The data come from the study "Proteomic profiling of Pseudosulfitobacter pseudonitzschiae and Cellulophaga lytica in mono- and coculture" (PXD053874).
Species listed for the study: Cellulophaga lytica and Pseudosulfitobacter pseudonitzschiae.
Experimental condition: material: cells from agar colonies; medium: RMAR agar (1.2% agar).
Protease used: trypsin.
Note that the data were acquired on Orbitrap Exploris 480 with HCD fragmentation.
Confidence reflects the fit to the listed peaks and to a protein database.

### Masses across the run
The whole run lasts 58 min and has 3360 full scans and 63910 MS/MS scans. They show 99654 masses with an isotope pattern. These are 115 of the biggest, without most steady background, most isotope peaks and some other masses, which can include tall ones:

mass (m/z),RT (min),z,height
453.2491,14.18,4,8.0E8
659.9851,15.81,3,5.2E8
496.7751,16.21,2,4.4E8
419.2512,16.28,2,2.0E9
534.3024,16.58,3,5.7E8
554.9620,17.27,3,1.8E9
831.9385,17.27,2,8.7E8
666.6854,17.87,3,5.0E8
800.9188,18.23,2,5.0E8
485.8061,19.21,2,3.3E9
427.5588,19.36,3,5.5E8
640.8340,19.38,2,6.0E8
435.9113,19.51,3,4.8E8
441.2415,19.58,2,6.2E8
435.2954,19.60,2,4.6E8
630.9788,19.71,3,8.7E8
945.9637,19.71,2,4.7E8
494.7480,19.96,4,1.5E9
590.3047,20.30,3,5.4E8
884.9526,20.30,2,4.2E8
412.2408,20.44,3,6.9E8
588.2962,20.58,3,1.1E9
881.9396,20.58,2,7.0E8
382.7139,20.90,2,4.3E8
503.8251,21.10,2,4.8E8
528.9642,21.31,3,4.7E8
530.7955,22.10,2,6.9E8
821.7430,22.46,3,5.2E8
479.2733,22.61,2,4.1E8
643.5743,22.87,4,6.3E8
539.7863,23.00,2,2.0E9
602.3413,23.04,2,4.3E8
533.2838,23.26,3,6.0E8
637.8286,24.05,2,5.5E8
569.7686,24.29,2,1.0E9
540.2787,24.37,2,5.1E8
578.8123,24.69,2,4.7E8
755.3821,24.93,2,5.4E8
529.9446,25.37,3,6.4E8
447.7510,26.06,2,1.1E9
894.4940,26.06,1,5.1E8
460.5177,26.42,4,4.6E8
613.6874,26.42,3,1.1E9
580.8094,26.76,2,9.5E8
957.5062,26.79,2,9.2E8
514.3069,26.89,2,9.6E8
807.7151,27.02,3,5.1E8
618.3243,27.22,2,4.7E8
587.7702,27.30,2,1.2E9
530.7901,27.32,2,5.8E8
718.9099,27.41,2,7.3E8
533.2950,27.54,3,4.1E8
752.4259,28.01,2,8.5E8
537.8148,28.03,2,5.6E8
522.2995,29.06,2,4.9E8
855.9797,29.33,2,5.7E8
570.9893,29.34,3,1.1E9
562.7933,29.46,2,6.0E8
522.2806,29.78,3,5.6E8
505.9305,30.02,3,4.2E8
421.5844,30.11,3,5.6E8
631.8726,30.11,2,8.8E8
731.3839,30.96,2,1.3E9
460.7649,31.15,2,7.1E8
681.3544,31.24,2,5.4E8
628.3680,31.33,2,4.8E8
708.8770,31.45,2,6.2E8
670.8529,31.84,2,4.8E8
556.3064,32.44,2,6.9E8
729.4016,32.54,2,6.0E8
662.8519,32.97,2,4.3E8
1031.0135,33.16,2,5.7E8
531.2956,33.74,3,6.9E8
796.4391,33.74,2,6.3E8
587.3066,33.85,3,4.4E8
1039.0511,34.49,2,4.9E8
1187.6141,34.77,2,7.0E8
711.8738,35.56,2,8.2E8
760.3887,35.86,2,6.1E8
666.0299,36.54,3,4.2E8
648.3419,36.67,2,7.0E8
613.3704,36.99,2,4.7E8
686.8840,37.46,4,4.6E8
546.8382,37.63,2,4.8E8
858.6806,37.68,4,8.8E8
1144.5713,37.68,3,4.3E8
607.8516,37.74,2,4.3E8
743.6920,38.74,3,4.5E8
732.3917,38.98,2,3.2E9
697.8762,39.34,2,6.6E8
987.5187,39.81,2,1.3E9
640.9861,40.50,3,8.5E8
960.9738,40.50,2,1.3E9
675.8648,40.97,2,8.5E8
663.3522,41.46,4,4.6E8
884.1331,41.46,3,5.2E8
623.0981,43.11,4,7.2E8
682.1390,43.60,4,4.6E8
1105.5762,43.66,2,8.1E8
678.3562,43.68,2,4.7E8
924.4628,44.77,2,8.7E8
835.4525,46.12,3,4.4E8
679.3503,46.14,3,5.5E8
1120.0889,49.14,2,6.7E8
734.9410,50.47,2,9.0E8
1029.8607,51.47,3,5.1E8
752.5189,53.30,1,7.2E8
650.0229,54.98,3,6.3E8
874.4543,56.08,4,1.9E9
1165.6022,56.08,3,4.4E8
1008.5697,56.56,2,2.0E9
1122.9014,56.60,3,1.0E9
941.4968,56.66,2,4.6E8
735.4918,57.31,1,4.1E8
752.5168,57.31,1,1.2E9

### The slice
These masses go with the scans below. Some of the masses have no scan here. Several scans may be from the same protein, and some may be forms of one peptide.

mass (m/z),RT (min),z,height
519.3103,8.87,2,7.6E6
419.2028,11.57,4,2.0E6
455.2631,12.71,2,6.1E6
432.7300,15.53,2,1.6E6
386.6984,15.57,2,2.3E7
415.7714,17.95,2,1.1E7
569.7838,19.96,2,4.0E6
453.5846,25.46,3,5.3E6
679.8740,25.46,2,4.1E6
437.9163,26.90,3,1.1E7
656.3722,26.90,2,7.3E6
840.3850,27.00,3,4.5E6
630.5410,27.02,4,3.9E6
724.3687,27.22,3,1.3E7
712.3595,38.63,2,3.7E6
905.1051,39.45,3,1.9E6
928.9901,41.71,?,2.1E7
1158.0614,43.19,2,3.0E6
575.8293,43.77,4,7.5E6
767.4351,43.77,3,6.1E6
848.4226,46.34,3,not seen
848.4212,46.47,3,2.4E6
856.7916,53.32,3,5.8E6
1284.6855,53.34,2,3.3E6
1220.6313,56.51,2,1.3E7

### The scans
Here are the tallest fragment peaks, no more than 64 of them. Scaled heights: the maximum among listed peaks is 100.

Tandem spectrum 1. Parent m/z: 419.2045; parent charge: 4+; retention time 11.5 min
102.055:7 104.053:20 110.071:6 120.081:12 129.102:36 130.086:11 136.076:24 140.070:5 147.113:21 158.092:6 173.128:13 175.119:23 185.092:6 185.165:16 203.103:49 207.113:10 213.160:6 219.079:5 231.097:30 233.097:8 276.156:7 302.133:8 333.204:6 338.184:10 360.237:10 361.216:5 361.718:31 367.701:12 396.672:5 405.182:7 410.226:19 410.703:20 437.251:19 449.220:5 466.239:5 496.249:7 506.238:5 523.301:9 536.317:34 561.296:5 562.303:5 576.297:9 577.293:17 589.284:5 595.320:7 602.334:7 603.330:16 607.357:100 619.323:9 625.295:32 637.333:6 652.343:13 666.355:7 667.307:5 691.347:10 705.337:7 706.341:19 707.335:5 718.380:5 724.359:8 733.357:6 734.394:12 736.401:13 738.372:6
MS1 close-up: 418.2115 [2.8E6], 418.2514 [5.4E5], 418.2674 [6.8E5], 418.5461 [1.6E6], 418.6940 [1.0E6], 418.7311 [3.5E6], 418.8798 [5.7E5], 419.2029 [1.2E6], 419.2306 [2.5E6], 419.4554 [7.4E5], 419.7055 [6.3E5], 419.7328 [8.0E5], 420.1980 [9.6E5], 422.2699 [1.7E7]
Ion assignments: y1 +R at 175.119, y3 +GK at 360.237, y4 +Y at 523.301, y5 +N at 637.333, y6 +P at 734.394, y6²⁺ at 367.701, b7²⁺ at 405.182, y1-NH3 at 158.092, b7-NH3²⁺ at 396.672, imm. E at 102.055, imm. M at 104.053, imm. H at 110.071, imm. Y at 136.076
Candidate peptides:
1. KMHEGPEMPNYGKR: highly likely, 90%
From: Methionine aminopeptidase (map, F0RB53)

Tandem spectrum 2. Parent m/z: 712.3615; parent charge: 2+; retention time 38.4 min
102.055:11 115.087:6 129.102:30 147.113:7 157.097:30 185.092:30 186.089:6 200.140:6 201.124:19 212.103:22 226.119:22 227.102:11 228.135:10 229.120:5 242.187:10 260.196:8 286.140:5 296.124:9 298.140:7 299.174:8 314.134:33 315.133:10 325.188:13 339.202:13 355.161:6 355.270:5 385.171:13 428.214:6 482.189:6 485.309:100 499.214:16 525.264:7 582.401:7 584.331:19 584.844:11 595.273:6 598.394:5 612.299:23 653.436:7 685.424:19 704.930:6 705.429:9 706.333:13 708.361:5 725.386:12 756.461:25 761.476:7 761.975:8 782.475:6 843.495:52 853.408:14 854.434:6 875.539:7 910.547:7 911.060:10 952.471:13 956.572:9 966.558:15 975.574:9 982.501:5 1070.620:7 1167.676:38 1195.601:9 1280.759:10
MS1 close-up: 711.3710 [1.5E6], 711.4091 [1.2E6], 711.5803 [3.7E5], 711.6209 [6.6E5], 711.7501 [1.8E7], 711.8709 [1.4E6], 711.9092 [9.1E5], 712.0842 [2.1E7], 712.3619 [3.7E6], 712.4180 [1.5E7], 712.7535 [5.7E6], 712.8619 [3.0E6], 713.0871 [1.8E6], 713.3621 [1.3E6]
Ion assignments: y1 +K at 147.113, y6 at 706.333, y7 +F at 853.408, y8 +V at 952.471, y11 +GSV at 1195.601, b2 +DI at 229.120, b3 +G at 286.140, y1-H2O at 129.102, b4-H2O at 355.161, a2 at 201.124, imm. E at 102.055
Candidate peptides:
1. DIGSVVFPDAEFK: highly likely, 90%
From: Cytidylate kinase (cmk, F0RGJ0)
Likely also present: SPEANIIKLPNISASIPQLK/3 at m/z 711.75, with b2 at 185.092, y2 at 260.196, b3 at 314.134, b4 at 385.171, y4 at 485.309, b5 at 499.214, y5 at 598.394, b6 at 612.299, y6 at 685.424, b7 at 725.386, y7 at 756.461, y8 at 843.495, y9 at 956.572, b9 at 966.558, y10 at 1070.620, y11 at 1167.676, y12 at 1280.759

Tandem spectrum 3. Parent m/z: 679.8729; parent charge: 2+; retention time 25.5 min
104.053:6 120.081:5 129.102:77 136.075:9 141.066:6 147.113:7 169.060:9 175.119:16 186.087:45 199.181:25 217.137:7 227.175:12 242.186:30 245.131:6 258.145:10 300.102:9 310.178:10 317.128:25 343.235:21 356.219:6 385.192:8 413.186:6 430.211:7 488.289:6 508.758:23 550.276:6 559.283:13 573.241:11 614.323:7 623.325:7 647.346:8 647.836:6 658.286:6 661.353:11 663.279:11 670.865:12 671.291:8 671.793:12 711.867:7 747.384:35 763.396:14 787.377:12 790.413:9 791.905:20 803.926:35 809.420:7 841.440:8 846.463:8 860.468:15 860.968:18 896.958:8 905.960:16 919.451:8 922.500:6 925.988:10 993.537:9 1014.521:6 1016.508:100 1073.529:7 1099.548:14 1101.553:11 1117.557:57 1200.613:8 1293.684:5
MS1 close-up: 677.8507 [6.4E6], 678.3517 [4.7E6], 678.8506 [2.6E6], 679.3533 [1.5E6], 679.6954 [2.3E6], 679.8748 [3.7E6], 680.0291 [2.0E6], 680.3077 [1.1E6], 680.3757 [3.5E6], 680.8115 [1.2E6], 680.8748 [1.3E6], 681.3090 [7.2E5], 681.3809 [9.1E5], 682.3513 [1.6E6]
Ion assignments: y1 +R at 175.119, y6 at 790.413, y7 +E at 919.451, y8 +P at 1016.508, y8²⁺ at 508.758, y9 +T at 1117.557, y9²⁺ at 559.283, y10²⁺ +K at 623.325, b2 +IK at 242.186, b3 +T at 343.235, y9-H2O at 1099.548, y9-H2O²⁺ at 550.276, y10-H2O²⁺ at 614.323, p-H2O²⁺ at 670.865, internal-IEI at 356.219, imm. M at 104.053
Candidate peptides:
1. IKTPEEIEIMR: almost certain, 99%
From: Methionine aminopeptidase (map, F0RB53)
Likely also present: ANMLIAEGDKALENKQYK/3 at m/z 679.36, with y1 at 147.113, b2 at 186.087, y2 at 310.178, b3 at 317.128, b4 at 430.211, y6 at 809.420, y7 at 922.500, y8 at 993.537, y11 at 1293.684

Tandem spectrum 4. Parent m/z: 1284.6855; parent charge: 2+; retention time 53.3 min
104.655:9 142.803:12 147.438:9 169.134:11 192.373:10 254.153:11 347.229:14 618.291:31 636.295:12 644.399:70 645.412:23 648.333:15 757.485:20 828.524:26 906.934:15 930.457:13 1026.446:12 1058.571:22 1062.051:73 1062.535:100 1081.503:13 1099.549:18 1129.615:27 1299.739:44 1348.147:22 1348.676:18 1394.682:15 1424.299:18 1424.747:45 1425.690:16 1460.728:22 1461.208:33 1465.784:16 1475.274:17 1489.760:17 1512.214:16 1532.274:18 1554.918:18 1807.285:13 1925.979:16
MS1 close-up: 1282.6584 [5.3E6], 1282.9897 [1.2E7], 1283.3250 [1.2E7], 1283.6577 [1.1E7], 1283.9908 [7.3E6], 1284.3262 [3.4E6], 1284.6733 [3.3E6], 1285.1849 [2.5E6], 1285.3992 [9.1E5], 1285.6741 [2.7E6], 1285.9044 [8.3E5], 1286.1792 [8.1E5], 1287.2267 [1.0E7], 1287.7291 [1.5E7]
Ion assignments: y3 +SLK at 347.229, y6 +PSI at 644.399, y7 +L at 757.485, y8 +A at 828.524, b6 at 648.333
Candidate peptides:
1. KGFVSETSEDFESLIAALPSISLK: about even, 60%
From: Cytidylate kinase (cmk, F0RGJ0), if the peptide is right

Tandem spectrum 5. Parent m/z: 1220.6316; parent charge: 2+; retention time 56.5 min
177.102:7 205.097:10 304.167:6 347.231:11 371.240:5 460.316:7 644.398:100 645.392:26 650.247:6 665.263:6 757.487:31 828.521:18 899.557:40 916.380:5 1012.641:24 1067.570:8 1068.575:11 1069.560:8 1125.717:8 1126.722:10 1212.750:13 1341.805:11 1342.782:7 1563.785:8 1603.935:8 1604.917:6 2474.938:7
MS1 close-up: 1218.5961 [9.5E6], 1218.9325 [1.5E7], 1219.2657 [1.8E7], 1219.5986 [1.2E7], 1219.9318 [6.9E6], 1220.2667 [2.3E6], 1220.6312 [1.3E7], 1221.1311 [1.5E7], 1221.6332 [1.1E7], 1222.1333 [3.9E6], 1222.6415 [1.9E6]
Ion assignments: y3 +SLK at 347.231, y4 +I at 460.316, y6 +PS at 644.398, y7 +L at 757.487, y8 +A at 828.521, y9 +A at 899.557, y10 +I at 1012.641, y11 +L at 1125.717, y12 +S at 1212.750, y13 +E at 1341.805, b2 +GF at 205.097, b3 +V at 304.167, a2 at 177.102, y11 13C at 1126.722
Candidate peptides:
1. GFVSETSEDFESLIAALPSISLK: almost certain, 99%
From: Cytidylate kinase (cmk, F0RGJ0)

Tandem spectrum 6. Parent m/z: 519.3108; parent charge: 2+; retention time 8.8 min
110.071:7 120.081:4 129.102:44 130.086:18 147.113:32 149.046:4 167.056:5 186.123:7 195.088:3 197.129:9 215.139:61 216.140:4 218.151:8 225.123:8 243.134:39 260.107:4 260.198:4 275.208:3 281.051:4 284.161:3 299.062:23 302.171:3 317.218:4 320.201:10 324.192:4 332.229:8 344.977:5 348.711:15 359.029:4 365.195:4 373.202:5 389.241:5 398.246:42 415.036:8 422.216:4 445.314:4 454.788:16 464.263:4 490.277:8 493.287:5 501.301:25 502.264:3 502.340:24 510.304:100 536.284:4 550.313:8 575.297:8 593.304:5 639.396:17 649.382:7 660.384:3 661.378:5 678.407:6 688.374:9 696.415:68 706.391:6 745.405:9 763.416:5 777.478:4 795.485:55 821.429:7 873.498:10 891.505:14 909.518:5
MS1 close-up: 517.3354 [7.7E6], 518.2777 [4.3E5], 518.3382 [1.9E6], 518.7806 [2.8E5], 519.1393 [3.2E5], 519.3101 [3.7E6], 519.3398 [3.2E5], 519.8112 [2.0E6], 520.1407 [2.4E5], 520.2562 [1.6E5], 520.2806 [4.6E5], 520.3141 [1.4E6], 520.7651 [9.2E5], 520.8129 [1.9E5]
Ion assignments: y1 +K at 147.113, y2 +K at 275.208, y3 +G at 332.229, y4 +L at 445.314, y5 +G at 502.340, y6 +H at 639.396, y6²⁺ at 320.201, y7 +G at 696.415, y7²⁺ at 348.711, y8 +V at 795.485, y8²⁺ at 398.246, y9²⁺ +L at 454.788, b2 +EL at 243.134, b5 +VGH at 536.284, b6 +G at 593.304, b7 +L at 706.391, b8 +G at 763.416, b9 +K at 891.505, y1-H2O at 129.102, y1-NH3 at 130.086, b2-H2O at 225.123, b3-H2O at 324.192, b6-H2O at 575.297, b7-H2O at 688.374, b8-H2O at 745.405, b8-H2O²⁺ at 373.202, b9-H2O at 873.498, a2 at 215.139, p-H2O²⁺ at 510.304, internal-GK at 186.123, internal-GH at 195.088, internal-GHGL at 365.195, imm. H at 110.071
Candidate peptides:
1. ELVGHGLGKK: almost certain, 99%
From: Methionine aminopeptidase (map, F0RB53)

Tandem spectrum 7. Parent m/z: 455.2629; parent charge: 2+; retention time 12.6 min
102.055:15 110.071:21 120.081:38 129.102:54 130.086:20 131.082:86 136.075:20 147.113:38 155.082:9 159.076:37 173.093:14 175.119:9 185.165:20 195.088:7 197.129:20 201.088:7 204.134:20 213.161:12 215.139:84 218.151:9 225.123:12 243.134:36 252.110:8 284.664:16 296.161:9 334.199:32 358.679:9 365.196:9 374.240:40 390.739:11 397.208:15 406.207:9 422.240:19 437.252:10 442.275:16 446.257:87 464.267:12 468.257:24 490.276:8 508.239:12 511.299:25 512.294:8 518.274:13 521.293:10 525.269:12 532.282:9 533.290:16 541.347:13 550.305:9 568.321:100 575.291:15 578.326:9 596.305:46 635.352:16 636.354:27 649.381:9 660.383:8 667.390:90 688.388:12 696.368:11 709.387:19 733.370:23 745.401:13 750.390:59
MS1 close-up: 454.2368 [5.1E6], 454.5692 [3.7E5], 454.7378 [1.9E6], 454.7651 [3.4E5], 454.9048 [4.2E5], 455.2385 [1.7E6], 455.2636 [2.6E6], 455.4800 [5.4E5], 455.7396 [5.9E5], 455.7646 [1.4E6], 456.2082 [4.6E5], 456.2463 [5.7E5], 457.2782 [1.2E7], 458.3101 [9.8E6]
Relative to scan 6, the neutral mass is about 128.10 Da lighter. Shared peaks include scan 6's b2 and y1. Shifted by that mass, divided by the ion's charge: scan 6's y3 to 204.134 (y2 here), y5 to 374.240 (y4 here), y6 to 511.299 (y5 here), y7 to 568.321 (y6 here), y7²⁺ to 284.664 (y6²⁺ here).
Ion assignments: y1 +K at 147.113, y2 +G at 204.134, y4 +GL at 374.240, y5 +H at 511.299, y6 +G at 568.321, y6²⁺ at 284.664, y7 +V at 667.390, y7²⁺ at 334.199, y8²⁺ +L at 390.739, b2 +EL at 243.134, y1-H2O at 129.102, y1-NH3 at 130.086, b2-H2O at 225.123, b5-H2O at 518.274, b6-H2O at 575.291, b8-H2O at 745.401, a1 at 102.055, a2 at 215.139, p-H2O²⁺ at 446.257, internal-LV-CO at 185.165, internal-GH at 195.088, internal-LV at 213.161, internal-GHG at 252.110, internal-GHGL at 365.196, imm. H at 110.071
Candidate peptides:
1. ELVGHGLGK: almost certain, 99%
From: Methionine aminopeptidase (map, F0RB53)

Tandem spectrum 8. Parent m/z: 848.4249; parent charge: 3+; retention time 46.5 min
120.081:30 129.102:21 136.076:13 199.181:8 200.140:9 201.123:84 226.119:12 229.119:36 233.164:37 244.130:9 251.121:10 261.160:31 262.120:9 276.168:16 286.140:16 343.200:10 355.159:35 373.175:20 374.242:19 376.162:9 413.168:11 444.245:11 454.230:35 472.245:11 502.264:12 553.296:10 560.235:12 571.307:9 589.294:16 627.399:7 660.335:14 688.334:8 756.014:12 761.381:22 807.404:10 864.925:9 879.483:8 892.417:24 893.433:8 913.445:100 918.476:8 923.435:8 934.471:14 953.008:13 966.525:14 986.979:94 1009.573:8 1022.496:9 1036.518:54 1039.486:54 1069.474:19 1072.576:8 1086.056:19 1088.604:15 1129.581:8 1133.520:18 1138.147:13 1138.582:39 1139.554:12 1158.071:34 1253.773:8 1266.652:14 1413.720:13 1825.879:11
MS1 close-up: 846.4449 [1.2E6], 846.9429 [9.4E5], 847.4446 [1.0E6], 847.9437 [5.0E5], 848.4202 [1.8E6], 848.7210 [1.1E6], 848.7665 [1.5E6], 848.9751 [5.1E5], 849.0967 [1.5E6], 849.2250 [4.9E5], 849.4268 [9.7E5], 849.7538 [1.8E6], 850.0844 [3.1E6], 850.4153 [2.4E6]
Against scan 2, the neutral mass is about 1119.54 Da heavier. Recurring here: scan 2's b2 and b3. Shifted by that mass: that scan's y1 to 1266.652 (y11 here), y6 to 1825.879 (y16 here).
Ion assignments: y2 +TR at 276.168, y4 +PE at 502.264, y5 +S at 589.294, y6 +A at 660.335, y7 +T at 761.381, y8 +M at 892.417, y9 +F at 1039.486, y11 +KV at 1266.652, y12 +F at 1413.720, y14²⁺ +AE at 807.404, y15²⁺ +D at 864.925, y16 +P at 1825.879, y16²⁺ at 913.445, y17²⁺ +F at 986.979, y18²⁺ +V at 1036.518, y19²⁺ +V at 1086.056, y20²⁺ +S at 1129.581, y21²⁺ +G at 1158.071, b2 +DI at 229.119, b3 +G at 286.140, b4 +S at 373.175, b5 +V at 472.245, b6 +V at 571.307, b4-H2O at 355.159, b5-H2O at 454.230, b6-H2O at 553.296, a2 at 201.123, a5 at 444.245, internal-GSV-H2O at 226.119, internal-GSV at 244.130, internal-GSVV at 343.200, internal-PDAE at 413.168, internal-PDAEF at 560.235, internal-PDAEFK at 688.334, imm. F at 120.081
Candidate peptides:
1. DIGSVVFPDAEFKVFMTASPETR: almost certain, 99%
From: Cytidylate kinase (cmk, F0RGJ0)

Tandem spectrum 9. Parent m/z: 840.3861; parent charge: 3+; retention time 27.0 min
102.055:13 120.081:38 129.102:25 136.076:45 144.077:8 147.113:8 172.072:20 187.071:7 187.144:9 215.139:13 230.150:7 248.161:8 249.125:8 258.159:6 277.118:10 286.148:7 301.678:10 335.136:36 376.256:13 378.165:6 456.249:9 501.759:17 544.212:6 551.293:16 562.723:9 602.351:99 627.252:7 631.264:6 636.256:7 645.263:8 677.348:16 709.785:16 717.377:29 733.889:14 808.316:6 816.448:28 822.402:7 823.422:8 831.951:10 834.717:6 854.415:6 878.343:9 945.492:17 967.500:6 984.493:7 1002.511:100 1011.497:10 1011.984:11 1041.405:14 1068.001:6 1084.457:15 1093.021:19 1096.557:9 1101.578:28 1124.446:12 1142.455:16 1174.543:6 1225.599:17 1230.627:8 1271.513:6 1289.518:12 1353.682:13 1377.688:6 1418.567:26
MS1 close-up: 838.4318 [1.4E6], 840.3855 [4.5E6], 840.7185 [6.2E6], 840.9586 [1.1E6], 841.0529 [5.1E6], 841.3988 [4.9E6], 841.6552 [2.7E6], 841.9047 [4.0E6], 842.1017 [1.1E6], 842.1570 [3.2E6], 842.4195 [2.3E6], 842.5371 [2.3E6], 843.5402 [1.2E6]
Ion assignments: y1 +K at 147.113, y3 +TK at 376.256, y5 +PE at 602.351, y5²⁺ at 301.678, y6 +D at 717.377, y7 +V at 816.448, y8 +E at 945.492, y9 +G at 1002.511, y9²⁺ at 501.759, y10 +V at 1101.578, y10²⁺ at 551.293, y11 +E at 1230.627, y12 +F at 1377.688, y19²⁺ at 1093.021, y20²⁺ +Y at 1174.543, b2 +NG at 172.072, b3 +Y at 335.136, b8 at 878.343, b9 +Y at 1041.405, b10 +T at 1142.455, b11 +F at 1289.518, b11²⁺ at 645.263, b12 +E at 1418.567, b12²⁺ at 709.785, y1-H2O at 129.102, y9-H2O at 984.493, b10-H2O at 1124.446, b10-H2O²⁺ at 562.723, b11-H2O at 1271.513, b11-H2O²⁺ at 636.256, a2 at 144.077, p-NH3³⁺ at 834.717, internal-GE at 187.071, internal-TK at 230.150, internal-TF at 249.125, internal-FE at 277.118, internal-TFE at 378.165, internal-PETK at 456.249, imm. E at 102.055, imm. F at 120.081, imm. Y at 136.076
Candidate peptides:
1. NGYYGDHAYTFEVGEVDPETKK: almost certain, 98%
From: Methionine aminopeptidase (map, F0RB53)

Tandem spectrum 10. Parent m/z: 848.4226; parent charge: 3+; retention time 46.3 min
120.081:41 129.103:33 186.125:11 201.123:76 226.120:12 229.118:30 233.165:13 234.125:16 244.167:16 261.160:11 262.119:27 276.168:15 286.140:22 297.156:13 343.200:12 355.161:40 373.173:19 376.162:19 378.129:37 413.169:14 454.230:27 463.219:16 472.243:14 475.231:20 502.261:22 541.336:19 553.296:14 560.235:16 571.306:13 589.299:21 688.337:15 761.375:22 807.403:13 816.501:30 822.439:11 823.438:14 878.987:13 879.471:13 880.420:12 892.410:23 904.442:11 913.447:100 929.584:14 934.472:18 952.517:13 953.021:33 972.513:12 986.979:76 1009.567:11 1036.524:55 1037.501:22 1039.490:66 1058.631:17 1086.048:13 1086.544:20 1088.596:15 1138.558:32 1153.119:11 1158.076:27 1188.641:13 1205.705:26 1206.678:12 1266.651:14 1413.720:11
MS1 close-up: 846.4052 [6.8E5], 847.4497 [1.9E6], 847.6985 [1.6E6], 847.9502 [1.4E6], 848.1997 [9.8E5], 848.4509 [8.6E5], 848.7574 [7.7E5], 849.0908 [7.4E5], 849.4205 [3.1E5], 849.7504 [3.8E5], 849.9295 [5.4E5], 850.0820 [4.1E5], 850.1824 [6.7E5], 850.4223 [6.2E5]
Same precursor as scan 8 and at about the same time. Recurring here: that scan's y11, y12, y14²⁺, y16²⁺, y17²⁺, y18²⁺, y19²⁺ and y21²⁺.
Ion assignments: y2 +TR at 276.168, y4 +PE at 502.261, y5 +S at 589.299, y7 +TA at 761.375, y8 +M at 892.410, y9 +F at 1039.490, y10 +V at 1138.558, y11 +K at 1266.651, y12 +F at 1413.720, y14²⁺ +AE at 807.403, y16²⁺ +PD at 913.447, y17²⁺ +F at 986.979, y18²⁺ +V at 1036.524, y19²⁺ +V at 1086.048, y21²⁺ +GS at 1158.076, b2 +DI at 229.118, b3 +G at 286.140, b4 +S at 373.173, b5 +V at 472.243, b6 +V at 571.306, y16-H2O²⁺ at 904.442, b4-H2O at 355.161, b5-H2O at 454.230, b6-H2O at 553.296, a2 at 201.123, internal-GSVV at 343.200, internal-PDAE at 413.169, internal-PDAEF at 560.235, imm. F at 120.081, y19²⁺ 13C at 1086.544
Candidate peptides:
1. DIGSVVFPDAEFKVFMTASPETR: almost certain, 99%
From: Cytidylate kinase (cmk, F0RGJ0)

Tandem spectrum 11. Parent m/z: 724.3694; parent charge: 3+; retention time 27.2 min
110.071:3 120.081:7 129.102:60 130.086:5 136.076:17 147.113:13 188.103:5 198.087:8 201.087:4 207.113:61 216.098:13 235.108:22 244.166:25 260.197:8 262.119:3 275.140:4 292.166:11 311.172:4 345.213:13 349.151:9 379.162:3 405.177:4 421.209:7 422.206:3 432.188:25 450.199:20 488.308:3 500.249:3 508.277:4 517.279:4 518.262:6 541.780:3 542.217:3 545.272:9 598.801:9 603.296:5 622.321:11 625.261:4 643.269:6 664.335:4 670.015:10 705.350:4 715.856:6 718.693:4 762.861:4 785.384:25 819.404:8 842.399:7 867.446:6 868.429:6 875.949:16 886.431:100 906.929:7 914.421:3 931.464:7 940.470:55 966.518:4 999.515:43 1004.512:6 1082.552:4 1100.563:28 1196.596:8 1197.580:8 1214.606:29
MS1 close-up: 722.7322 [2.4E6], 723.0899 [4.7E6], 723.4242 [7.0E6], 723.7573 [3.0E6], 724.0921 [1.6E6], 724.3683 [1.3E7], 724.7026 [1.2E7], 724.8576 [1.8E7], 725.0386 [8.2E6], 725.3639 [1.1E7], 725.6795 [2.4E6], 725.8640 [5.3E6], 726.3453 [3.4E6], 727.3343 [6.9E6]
Ion assignments: y1 +K at 147.113, y2 +L at 260.197, y4 +EV at 488.308, y7 +TYD at 867.446, y8 +V at 966.518, y12²⁺ at 705.350, y13²⁺ +D at 762.861, y14²⁺ +L at 819.404, y15²⁺ +L at 875.949, y16²⁺ +E at 940.470, y17²⁺ +K at 1004.512, y17³⁺ at 670.015, b2 +YK at 292.166, b3 +E at 421.209, b10²⁺ at 603.296, b14²⁺ at 842.399, y1-H2O at 129.102, y1-NH3 at 130.086, y16-H2O²⁺ at 931.464, b2-NH3 at 275.140, p-NH3³⁺ at 718.693, imm. Y at 136.076
Candidate peptides:
1. YKELLDRGDDVTYDEVLK: almost certain, 99%
From: Cytidylate kinase (cmk, F0RGJ0)

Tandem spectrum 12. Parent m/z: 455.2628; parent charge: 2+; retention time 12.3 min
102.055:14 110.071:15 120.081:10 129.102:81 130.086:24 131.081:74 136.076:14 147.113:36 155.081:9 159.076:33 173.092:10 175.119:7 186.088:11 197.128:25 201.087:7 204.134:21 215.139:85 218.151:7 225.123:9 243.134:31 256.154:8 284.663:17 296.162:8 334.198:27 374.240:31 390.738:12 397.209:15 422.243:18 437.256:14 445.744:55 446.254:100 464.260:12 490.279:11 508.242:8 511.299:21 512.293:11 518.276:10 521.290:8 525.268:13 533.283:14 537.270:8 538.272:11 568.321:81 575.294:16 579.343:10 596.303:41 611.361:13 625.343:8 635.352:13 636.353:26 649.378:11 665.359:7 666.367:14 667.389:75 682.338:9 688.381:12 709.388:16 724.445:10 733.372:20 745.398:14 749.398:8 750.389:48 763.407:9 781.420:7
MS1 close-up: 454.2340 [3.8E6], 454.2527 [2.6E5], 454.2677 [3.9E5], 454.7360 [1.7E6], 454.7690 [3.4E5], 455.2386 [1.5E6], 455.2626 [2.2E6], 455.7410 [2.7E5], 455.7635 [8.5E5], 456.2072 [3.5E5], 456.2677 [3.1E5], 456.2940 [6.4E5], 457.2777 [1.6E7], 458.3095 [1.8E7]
Same precursor as scan 7 and at about the same time. Recurring here: scan 7's y2, y4, y5, y6, y6²⁺, y7, y7²⁺ and y8²⁺.
Ion assignments: y1 +K at 147.113, y2 +G at 204.134, y4 +GL at 374.240, y5 +H at 511.299, y5²⁺ at 256.154, y6 +G at 568.321, y6²⁺ at 284.663, y7 +V at 667.389, y7²⁺ at 334.198, y8²⁺ +L at 390.738, b2 +EL at 243.134, b8 at 763.407, y1-H2O at 129.102, y1-NH3 at 130.086, b2-H2O at 225.123, b5-H2O at 518.276, b6-H2O at 575.294, b7-H2O at 688.381, b8-H2O at 745.398, a1 at 102.055, a2 at 215.139, p-H2O²⁺ at 446.254, imm. H at 110.071
Candidate peptides:
1. ELVGHGLGK: almost certain, 99%
From: Methionine aminopeptidase (map, F0RB53)

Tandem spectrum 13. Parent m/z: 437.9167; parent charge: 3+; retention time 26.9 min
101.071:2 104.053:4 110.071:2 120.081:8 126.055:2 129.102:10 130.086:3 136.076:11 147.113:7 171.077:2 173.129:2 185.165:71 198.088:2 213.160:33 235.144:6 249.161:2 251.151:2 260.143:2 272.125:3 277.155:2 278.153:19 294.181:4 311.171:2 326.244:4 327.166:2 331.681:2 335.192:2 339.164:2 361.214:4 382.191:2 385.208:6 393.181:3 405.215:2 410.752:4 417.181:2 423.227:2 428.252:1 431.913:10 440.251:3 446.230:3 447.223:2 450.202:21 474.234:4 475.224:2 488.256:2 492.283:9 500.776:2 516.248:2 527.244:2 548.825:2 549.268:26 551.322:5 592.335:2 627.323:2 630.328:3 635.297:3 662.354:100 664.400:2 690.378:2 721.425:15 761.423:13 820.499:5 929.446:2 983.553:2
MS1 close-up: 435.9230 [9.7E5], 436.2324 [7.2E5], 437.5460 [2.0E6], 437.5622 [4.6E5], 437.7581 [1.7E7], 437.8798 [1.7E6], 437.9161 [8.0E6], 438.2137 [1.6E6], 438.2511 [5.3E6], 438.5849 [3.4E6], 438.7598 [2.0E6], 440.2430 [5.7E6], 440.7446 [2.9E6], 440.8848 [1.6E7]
Ion assignments: y1 +K at 147.113, y2 +F at 294.181, y3 +E at 423.227, y4 +K at 551.322, y5 +I at 664.400, y6 +G at 721.425, y6²⁺ at 361.214, y7 +V at 820.499, y7²⁺ at 410.752, y8 +Y at 983.553, y8²⁺ at 492.283, y9²⁺ +L at 548.825, y10²⁺ +S at 592.335, b7 at 761.423, y1-H2O at 129.102, y1-NH3 at 130.086, y2-NH3 at 277.155, y3-H2O at 405.215, b2-H2O at 198.088, b3-H2O at 311.171, b4-H2O at 474.234, b4-NH3 at 475.224, b6-H2O at 630.328, b9-H2O²⁺ at 500.776, a1 at 101.071, p-H2O³⁺ at 431.913, internal-GIKE at 428.252, imm. F at 120.081, imm. Y at 136.076
Candidate peptides:
1. QSLYVGIKEFK: almost certain, 99%
From: Methionine aminopeptidase (map, F0RB53)
Likely also present: LVLVGDMK/2 at m/z 437.76, with b2 at 213.160, y2 at 278.153, b3 at 326.244, y3 at 393.181, y4 at 450.202, y5 at 549.268, y6 at 662.354

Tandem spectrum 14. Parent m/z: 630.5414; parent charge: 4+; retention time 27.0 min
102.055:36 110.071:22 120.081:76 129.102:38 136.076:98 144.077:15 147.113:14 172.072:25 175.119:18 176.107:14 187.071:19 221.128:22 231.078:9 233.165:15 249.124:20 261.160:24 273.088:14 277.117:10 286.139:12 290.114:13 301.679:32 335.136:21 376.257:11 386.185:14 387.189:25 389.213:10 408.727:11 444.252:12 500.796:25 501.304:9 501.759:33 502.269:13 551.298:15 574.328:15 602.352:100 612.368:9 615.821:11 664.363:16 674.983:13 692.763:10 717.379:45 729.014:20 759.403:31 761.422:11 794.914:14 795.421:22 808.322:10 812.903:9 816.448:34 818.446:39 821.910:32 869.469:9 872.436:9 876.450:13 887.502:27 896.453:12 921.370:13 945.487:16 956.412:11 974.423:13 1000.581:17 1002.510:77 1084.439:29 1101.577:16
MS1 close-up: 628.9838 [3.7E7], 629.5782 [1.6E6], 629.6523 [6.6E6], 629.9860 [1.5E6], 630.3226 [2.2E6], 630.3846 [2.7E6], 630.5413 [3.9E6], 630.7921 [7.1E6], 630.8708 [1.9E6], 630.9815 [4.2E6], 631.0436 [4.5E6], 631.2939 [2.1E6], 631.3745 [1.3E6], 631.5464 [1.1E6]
Same neutral mass as scan 9, in a different charge state and at about the same time. Recurring here: that scan's y5²⁺, y6, y7, y8, y9, y9²⁺, y10 and y10²⁺.
Ion assignments: y1 +K at 147.113, y3 +TK at 376.257, y5 +PE at 602.352, y5²⁺ at 301.679, y6 +D at 717.379, y7 +V at 816.448, y7²⁺ at 408.727, y8 +E at 945.487, y9 +G at 1002.510, y9²⁺ at 501.759, y10 +V at 1101.577, y10²⁺ at 551.298, y11²⁺ +E at 615.821, y19³⁺ at 729.014, b2 +NG at 172.072, b3 +Y at 335.136, y1-H2O at 129.102, a2 at 144.077, internal-GE at 187.071, internal-TF-CO at 221.128, internal-TF at 249.124, internal-FE at 277.117, internal-EVG at 286.139, imm. E at 102.055, imm. H at 110.071, imm. F at 120.081, imm. Y at 136.076
Candidate peptides:
1. NGYYGDHAYTFEVGEVDPETKK: almost certain, 99%
From: Methionine aminopeptidase (map, F0RB53)

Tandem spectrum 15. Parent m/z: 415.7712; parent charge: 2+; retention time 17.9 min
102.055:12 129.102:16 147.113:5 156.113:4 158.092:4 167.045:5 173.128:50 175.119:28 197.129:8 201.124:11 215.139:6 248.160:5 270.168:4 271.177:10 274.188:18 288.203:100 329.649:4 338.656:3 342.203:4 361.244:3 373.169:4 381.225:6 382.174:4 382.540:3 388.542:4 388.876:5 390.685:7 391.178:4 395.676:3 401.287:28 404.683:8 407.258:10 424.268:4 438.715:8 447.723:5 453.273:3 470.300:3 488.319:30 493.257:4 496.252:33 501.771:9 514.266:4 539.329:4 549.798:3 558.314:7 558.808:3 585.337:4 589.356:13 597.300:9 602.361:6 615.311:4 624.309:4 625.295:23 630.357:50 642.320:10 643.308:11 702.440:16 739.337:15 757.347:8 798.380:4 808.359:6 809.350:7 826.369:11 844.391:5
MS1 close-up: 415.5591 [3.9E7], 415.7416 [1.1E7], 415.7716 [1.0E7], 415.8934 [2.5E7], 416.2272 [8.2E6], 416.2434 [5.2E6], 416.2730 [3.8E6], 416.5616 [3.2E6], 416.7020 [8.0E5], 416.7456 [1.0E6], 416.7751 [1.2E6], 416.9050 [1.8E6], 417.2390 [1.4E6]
Ion assignments: y1 +K at 147.113, y2 +T at 248.160, y3 +I at 361.244, y5 +LD at 589.356, y6 +L at 702.440, b4 at 470.300, y1-H2O at 129.102, b4-NH3 at 453.273, p-NH3²⁺ at 407.258
Candidate peptides:
1. KLLDITK: highly likely, 90%
From: Methionine aminopeptidase (map, F0RB53)
Likely also present: ELRDENSILR/3 at m/z 415.56, with y1 at 175.119, y2 at 288.203, y3 at 401.287, y4 at 488.319, b4 at 514.266, y5 at 602.361, b5 at 643.308, b6 at 757.347

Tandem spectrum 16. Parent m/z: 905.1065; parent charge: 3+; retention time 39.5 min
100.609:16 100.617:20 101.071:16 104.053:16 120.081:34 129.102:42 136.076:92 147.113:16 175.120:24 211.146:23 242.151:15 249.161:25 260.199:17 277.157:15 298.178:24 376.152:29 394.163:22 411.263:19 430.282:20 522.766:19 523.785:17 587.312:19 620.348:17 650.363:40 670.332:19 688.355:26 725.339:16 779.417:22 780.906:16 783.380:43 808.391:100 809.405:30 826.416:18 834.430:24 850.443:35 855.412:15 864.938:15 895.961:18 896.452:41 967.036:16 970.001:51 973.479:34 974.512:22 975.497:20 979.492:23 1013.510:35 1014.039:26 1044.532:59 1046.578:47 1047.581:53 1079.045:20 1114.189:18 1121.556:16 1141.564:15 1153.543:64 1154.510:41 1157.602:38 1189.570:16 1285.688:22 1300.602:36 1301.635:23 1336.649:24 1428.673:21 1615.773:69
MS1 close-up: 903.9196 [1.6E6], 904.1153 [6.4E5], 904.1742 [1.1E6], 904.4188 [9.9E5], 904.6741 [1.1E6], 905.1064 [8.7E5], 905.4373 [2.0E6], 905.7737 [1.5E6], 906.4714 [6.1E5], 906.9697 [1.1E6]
Ion assignments: y1 +R at 175.120, y4 +GVV at 430.282, y6 +GY at 650.363, y7 +Q[+0.9840] at 779.417, y8 +A at 850.443, y9 +E at 979.492, y10 +C[+71.0371] at 1153.543, y11 +F at 1300.602, y12 +Q at 1428.673, b7 at 670.332, b9 +VG at 826.416, b10 +F at 973.479, b11 +A at 1044.532, b11²⁺ at 522.766, b12 +I at 1157.602, b13 +Q at 1285.688, b15²⁺ +QF at 780.906, y18-H2O²⁺ at 1013.510, b9-H2O at 808.391, b9-NH3 at 809.405, a2 at 101.071, internal-IQ at 242.151, imm. F at 120.081, imm. Y at 136.076
Candidate peptides:
1. AGNRVGDVGFAIQQFC[+71.0371]EAQ[+0.9840]GYGVVR: highly likely, 90%
From: Methionine aminopeptidase (map, F0RB53)

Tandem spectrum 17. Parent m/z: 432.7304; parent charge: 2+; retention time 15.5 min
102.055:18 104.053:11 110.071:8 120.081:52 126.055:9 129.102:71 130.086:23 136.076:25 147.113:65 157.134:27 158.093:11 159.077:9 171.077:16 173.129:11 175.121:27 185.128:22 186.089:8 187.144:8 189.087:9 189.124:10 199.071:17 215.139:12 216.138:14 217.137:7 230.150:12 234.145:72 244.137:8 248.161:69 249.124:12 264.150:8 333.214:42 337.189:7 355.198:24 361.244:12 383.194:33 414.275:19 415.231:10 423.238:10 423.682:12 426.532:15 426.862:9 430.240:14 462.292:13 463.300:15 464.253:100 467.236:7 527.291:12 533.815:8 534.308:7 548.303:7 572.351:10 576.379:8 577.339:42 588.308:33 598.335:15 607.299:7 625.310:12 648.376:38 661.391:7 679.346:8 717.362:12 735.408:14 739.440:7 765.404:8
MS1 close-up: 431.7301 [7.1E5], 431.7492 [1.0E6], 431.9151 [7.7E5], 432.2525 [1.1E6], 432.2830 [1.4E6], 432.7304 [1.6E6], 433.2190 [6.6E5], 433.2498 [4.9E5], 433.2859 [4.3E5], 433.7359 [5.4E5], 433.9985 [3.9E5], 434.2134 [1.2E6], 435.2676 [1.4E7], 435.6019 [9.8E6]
Ion assignments: y1 +K at 147.113, y2 +S at 234.145, y3 +V at 333.214, y4 +M at 464.253, y5 +L at 577.339, y6 +A at 648.376, y7 +S at 735.408, y1-H2O at 129.102, y1-NH3 at 130.086, b2-H2O at 199.071, b4-H2O at 383.194, a1 at 102.055, a2 at 189.087, imm. M at 104.053
Candidate peptides:
1. ESALMVSK: almost certain, 99%
From: Methionine aminopeptidase (map, F0RB53)

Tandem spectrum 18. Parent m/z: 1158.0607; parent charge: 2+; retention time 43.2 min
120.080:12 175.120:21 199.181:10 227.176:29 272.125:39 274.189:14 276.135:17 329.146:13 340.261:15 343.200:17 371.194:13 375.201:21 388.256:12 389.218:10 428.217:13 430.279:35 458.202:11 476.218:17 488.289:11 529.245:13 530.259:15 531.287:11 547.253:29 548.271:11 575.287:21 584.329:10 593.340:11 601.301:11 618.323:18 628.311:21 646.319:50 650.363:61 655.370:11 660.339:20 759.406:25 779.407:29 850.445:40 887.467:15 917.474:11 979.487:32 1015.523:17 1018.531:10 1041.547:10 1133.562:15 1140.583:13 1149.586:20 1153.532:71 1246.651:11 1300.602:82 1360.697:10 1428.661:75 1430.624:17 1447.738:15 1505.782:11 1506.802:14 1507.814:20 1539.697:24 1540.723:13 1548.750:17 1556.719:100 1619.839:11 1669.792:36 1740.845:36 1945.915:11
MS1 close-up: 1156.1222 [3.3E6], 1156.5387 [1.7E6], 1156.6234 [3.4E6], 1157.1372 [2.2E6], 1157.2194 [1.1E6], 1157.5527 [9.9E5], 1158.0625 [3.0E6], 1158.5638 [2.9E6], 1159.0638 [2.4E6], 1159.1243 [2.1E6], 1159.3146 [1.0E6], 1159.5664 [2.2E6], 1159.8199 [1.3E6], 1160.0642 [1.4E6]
Compared with scan 16, the neutral mass is about 398.19 Da lighter. Recurring here: that scan's y4, y6, y7, y8, y9, y10, y11 and y12. Shifted by that mass: scan 16's b9 to 428.217 (b5 here), b10 to 575.287 (b6 here), b12 to 759.406 (b8 here).
Ion assignments: y1 +R at 175.120, y2 +V at 274.189, y4 +GV at 430.279, y5 +Y at 593.340, y6 +G at 650.363, y7 +Q[+0.9840] at 779.407, y8 +A at 850.445, y9 +E at 979.487, y10 +C[+71.0371] at 1153.532, y11 +F at 1300.602, y12 +Q at 1428.661, y13 +Q at 1556.719, y14 +I at 1669.792, y15 +A at 1740.845, b3 +VGD at 272.125, b4 +V at 371.194, b5 +G at 428.217, b6 +F at 575.287, b7 +A at 646.319, b8 +I at 759.406, b9 +Q at 887.467, b10 +Q at 1015.523, y13-NH3 at 1539.697, b7-H2O at 628.311, a4 at 343.200, a7 at 618.323, internal-QF at 276.135, internal-GDVG at 329.146, internal-VGFA at 375.201, internal-GFAI at 389.218, imm. F at 120.080
Candidate peptides:
1. VGDVGFAIQQFC[+71.0371]EAQ[+0.9840]GYGVVR: highly likely, 90%
From: Methionine aminopeptidase (map, F0RB53)

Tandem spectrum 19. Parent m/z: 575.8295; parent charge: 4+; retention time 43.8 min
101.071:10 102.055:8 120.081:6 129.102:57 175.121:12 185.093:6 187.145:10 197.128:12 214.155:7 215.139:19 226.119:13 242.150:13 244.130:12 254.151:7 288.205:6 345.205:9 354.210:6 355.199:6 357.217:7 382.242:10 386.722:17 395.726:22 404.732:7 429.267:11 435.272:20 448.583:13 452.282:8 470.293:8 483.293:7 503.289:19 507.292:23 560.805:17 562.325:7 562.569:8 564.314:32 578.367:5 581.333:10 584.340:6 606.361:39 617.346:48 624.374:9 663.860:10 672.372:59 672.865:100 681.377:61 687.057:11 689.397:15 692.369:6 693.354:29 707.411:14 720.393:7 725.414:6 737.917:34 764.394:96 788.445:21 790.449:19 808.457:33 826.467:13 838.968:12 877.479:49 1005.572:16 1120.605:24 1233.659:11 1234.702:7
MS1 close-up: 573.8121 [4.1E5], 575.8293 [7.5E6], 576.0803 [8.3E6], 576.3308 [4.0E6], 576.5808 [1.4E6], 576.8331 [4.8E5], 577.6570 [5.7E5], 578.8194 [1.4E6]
Ion assignments: y1 +R at 175.121, y2 +I at 288.205, y3 +F at 435.272, y4 +E at 564.314, y5 +E at 693.354, y6 +A at 764.394, y7 +I at 877.479, y8 +K at 1005.572, y8²⁺ at 503.289, y9 +D at 1120.605, y9²⁺ at 560.805, y10²⁺ +L at 617.346, y11²⁺ +Q at 681.377, y12²⁺ +L at 737.917, y13²⁺ +T at 788.445, y14²⁺ +T at 838.968, b6 at 624.374, b7 +T at 725.414, b8 +T at 826.467, y11-H2O²⁺ at 672.372, y11-NH3²⁺ at 672.865, b5-H2O at 507.292, b5-H2O²⁺ at 254.151, b6-H2O at 606.361, b7-H2O at 707.411, b7-H2O²⁺ at 354.210, b8-H2O at 808.457, b8-H2O²⁺ at 404.732, a1 at 102.055, a2 at 215.139, internal-LQ-CO at 214.155, internal-LQ at 242.150, internal-DK at 244.130, internal-PGVT at 355.199, internal-LDK at 357.217, internal-KPGV at 382.242, imm. Q at 101.071, imm. F at 120.081
Candidate peptides:
1. EIKPGVTTLQLDKIAEEFIR: almost certain, 99%
From: Methionine aminopeptidase (map, F0RB53)

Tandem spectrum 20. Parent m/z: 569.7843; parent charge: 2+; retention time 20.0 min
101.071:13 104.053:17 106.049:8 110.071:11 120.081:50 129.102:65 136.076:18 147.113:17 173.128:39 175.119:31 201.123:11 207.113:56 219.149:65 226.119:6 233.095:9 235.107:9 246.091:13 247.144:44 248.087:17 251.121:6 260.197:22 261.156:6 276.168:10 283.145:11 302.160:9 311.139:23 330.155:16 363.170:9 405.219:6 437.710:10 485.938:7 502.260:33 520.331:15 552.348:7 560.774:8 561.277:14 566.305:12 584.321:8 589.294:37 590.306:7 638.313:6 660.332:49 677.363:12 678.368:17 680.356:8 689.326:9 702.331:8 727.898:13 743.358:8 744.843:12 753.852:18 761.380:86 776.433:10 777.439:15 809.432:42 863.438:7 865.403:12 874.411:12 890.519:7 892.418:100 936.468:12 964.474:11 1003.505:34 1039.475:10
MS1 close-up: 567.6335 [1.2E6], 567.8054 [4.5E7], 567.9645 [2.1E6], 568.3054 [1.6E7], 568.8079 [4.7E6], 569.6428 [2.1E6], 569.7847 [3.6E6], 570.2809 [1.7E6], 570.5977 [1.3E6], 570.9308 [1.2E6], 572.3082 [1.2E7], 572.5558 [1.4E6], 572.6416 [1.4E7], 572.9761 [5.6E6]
Against scan 10, this peptide measures about 1404.69 Da lighter. Recurring here: that scan's y2, y4, y5, y7 and y8.
Ion assignments: y1 +R at 175.119, y2 +T at 276.168, y4 +PE at 502.260, y5 +S at 589.294, y6 +A at 660.332, y7 +T at 761.380, y8 +M at 892.418, b2 +VF at 247.144, y8-H2O at 874.411, y8-H2O²⁺ at 437.710, a2 at 219.149, p-H2O²⁺ at 560.774, internal-MT at 233.095, imm. M at 104.053, imm. F at 120.081
Candidate peptides:
1. VFMTASPETR: almost certain, 99%
From: Cytidylate kinase (cmk, F0RGJ0)

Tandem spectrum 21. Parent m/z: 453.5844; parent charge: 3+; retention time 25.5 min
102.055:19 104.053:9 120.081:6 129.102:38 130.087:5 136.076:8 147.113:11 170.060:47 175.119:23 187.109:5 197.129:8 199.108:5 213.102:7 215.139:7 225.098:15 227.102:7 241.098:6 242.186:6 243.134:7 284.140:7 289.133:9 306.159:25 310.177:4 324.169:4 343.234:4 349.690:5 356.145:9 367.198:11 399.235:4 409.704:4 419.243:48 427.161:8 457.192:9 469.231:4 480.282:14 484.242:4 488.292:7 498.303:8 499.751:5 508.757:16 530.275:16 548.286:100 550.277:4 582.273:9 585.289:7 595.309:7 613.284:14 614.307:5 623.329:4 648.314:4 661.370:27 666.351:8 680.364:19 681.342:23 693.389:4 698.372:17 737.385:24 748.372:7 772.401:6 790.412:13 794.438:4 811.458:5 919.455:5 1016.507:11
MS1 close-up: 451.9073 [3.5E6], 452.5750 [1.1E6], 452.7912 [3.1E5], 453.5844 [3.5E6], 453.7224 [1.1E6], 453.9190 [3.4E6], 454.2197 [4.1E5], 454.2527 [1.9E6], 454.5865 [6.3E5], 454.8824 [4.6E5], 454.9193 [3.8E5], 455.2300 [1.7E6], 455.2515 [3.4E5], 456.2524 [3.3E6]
Same neutral mass as scan 3, in a different charge state and at about the same time. The peaks in common include scan 3's b2, b3, y1, y6, y7, y8, y8²⁺ and y10²⁺.
Ion assignments: y1 +R at 175.119, y2 +M at 306.159, y3 +I at 419.243, y4 +E at 548.286, y5 +I at 661.370, y6 +E at 790.412, y7 +E at 919.455, y8 +P at 1016.507, y8²⁺ at 508.757, y10²⁺ +KT at 623.329, b2 +IK at 242.186, b3 +T at 343.234, b6 +PEE at 698.372, b6²⁺ at 349.690, b7 +I at 811.458, y2-NH3 at 289.133, y4-H2O at 530.275, y6-H2O at 772.401, y8-H2O²⁺ at 499.751, y9-H2O²⁺ at 550.277, b6-H2O at 680.364, b6-NH3 at 681.342, internal-TP at 199.108, internal-EI-CO at 215.139, internal-PE at 227.102, internal-EI at 243.134, internal-PEE at 356.145, internal-TPEE at 457.192, internal-PEEI at 469.231, imm. E at 102.055, imm. M at 104.053
Candidate peptides:
1. IKTPEEIEIMR: almost certain, 99%
From: Methionine aminopeptidase (map, F0RB53)

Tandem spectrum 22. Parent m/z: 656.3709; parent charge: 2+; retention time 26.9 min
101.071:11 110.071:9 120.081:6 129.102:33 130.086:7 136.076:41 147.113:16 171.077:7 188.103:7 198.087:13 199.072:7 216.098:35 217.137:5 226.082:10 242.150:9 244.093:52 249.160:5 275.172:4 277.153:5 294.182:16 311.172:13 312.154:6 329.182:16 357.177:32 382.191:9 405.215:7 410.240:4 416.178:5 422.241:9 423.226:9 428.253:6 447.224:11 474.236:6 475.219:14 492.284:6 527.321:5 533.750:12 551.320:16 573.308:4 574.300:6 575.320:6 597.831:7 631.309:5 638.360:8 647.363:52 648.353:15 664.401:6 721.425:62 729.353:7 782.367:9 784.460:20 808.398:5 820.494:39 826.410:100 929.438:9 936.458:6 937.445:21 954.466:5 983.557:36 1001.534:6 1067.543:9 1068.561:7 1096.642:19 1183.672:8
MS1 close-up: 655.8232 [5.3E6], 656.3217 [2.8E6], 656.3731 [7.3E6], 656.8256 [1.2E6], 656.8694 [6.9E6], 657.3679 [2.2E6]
The same neutral mass as scan 13, at another charge and at about the same time. Shared peaks include scan 13's y2, y3, y4, y5, y6, y7, y8 and y8²⁺.
Ion assignments: y1 +K at 147.113, y2 +F at 294.182, y3 +E at 423.226, y4 +K at 551.320, y5 +I at 664.401, y6 +G at 721.425, y7 +V at 820.494, y8 +Y at 983.557, y8²⁺ at 492.284, y9 +L at 1096.642, y10 +S at 1183.672, b2 +QS at 216.098, b3 +L at 329.182, y1-H2O at 129.102, y1-NH3 at 130.086, y2-NH3 at 277.153, y3-H2O at 405.215, b2-H2O at 198.087, b2-NH3 at 199.072, b3-H2O at 311.172, b3-NH3 at 312.154, b4-H2O at 474.236, b4-NH3 at 475.219, b5-H2O at 573.308, b6-NH3 at 631.309, b9-NH3 at 1001.534, a1 at 101.071, a2 at 188.103, p-H2O²⁺ at 647.363, internal-GIKE at 428.253, imm. F at 120.081, imm. Y at 136.076
Candidate peptides:
1. QSLYVGIKEFK: almost certain, 99%
From: Methionine aminopeptidase (map, F0RB53)

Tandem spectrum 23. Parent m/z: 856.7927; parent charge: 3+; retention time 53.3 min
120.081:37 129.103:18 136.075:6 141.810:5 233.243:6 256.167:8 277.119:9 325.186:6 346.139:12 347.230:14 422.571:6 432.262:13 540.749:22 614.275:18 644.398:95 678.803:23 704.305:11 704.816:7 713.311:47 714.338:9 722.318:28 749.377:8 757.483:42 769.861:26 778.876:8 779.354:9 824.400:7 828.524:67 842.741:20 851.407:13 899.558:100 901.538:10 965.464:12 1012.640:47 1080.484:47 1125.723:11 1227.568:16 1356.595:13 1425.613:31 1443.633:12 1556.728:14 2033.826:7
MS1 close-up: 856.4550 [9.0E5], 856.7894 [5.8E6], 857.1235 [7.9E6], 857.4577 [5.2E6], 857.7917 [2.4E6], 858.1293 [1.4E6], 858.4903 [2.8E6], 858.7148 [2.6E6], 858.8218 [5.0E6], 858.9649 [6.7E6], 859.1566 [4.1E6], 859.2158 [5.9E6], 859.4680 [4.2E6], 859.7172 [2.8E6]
Relative to scan 5, the neutral mass is about 128.11 Da heavier. Recurring here: that scan's y3, y6, y7, y8, y9, y10 and y11.
Ion assignments: y3 +SLK at 347.230, y6 +PSI at 644.398, y7 +L at 757.483, y8 +A at 828.524, y9 +A at 899.558, y10 +I at 1012.640, y11 +L at 1125.723, b4 at 432.262, b7 +SET at 749.377, b9 +SE at 965.464, b10 +D at 1080.484, b10²⁺ at 540.749, b11 +F at 1227.568, b11²⁺ at 614.275, b12 +E at 1356.595, b12²⁺ at 678.803, b13 +S at 1443.633, b13²⁺ at 722.318, b14 +L at 1556.728, y1-H2O at 129.103, b13-H2O at 1425.613, b13-H2O²⁺ at 713.311, b14-H2O²⁺ at 769.861, internal-IAA at 256.167, internal-FE at 277.119, imm. F at 120.081
Candidate peptides:
1. KGFVSETSEDFESLIAALPSISLK: almost certain, 99%
From: Cytidylate kinase (cmk, F0RGJ0)

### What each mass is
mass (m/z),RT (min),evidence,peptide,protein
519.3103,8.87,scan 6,ELVGHGLGKK,map
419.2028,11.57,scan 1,KMHEGPEMPNYGKR,map
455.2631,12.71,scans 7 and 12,ELVGHGLGK,map
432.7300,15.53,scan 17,ESALMVSK,map
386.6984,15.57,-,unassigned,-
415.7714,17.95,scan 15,KLLDITK,map
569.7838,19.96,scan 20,VFMTASPETR,cmk
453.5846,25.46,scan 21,IKTPEEIEIMR,map
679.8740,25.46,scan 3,IKTPEEIEIMR,map
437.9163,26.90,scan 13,QSLYVGIKEFK,map
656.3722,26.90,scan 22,QSLYVGIKEFK,map
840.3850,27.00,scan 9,NGYYGDHAYTFEVGEVDPETKK,map
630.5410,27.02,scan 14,NGYYGDHAYTFEVGEVDPETKK,map
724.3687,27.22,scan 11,YKELLDRGDDVTYDEVLK,cmk
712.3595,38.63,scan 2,DIGSVVFPDAEFK,cmk
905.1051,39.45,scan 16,AGNRVGDVGFAIQQFC[+71.0371]EAQ[+0.9840]GYGVVR,map
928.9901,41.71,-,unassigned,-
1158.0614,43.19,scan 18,VGDVGFAIQQFC[+71.0371]EAQ[+0.9840]GYGVVR,map
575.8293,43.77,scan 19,EIKPGVTTLQLDKIAEEFIR,map
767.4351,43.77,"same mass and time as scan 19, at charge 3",EIKPGVTTLQLDKIAEEFIR,map
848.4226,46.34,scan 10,DIGSVVFPDAEFKVFMTASPETR,cmk
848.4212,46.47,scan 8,DIGSVVFPDAEFKVFMTASPETR,cmk
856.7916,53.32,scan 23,KGFVSETSEDFESLIAALPSISLK,cmk
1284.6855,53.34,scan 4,KGFVSETSEDFESLIAALPSISLK (uncertain),"cmk, if the peptide is right"
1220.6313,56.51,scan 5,GFVSETSEDFESLIAALPSISLK,cmk

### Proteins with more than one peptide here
- Scans 1, 3, 6, 7, 9, 12, 13, 14, 15, 16, 17, 18, 19, 21 and 22: 11 peptides of Methionine aminopeptidase (map, F0RB53). These scans cover residues 4-22, 30-49 and 100-186 of its 268 residues.
- Scans 2, 5, 8, 10, 11, 20 and 23: 6 peptides of Cytidylate kinase (cmk, F0RGJ0). These scans cover residues 48-71, 135-157 and 162-179 of its 230 residues. Scan 4 may belong here too.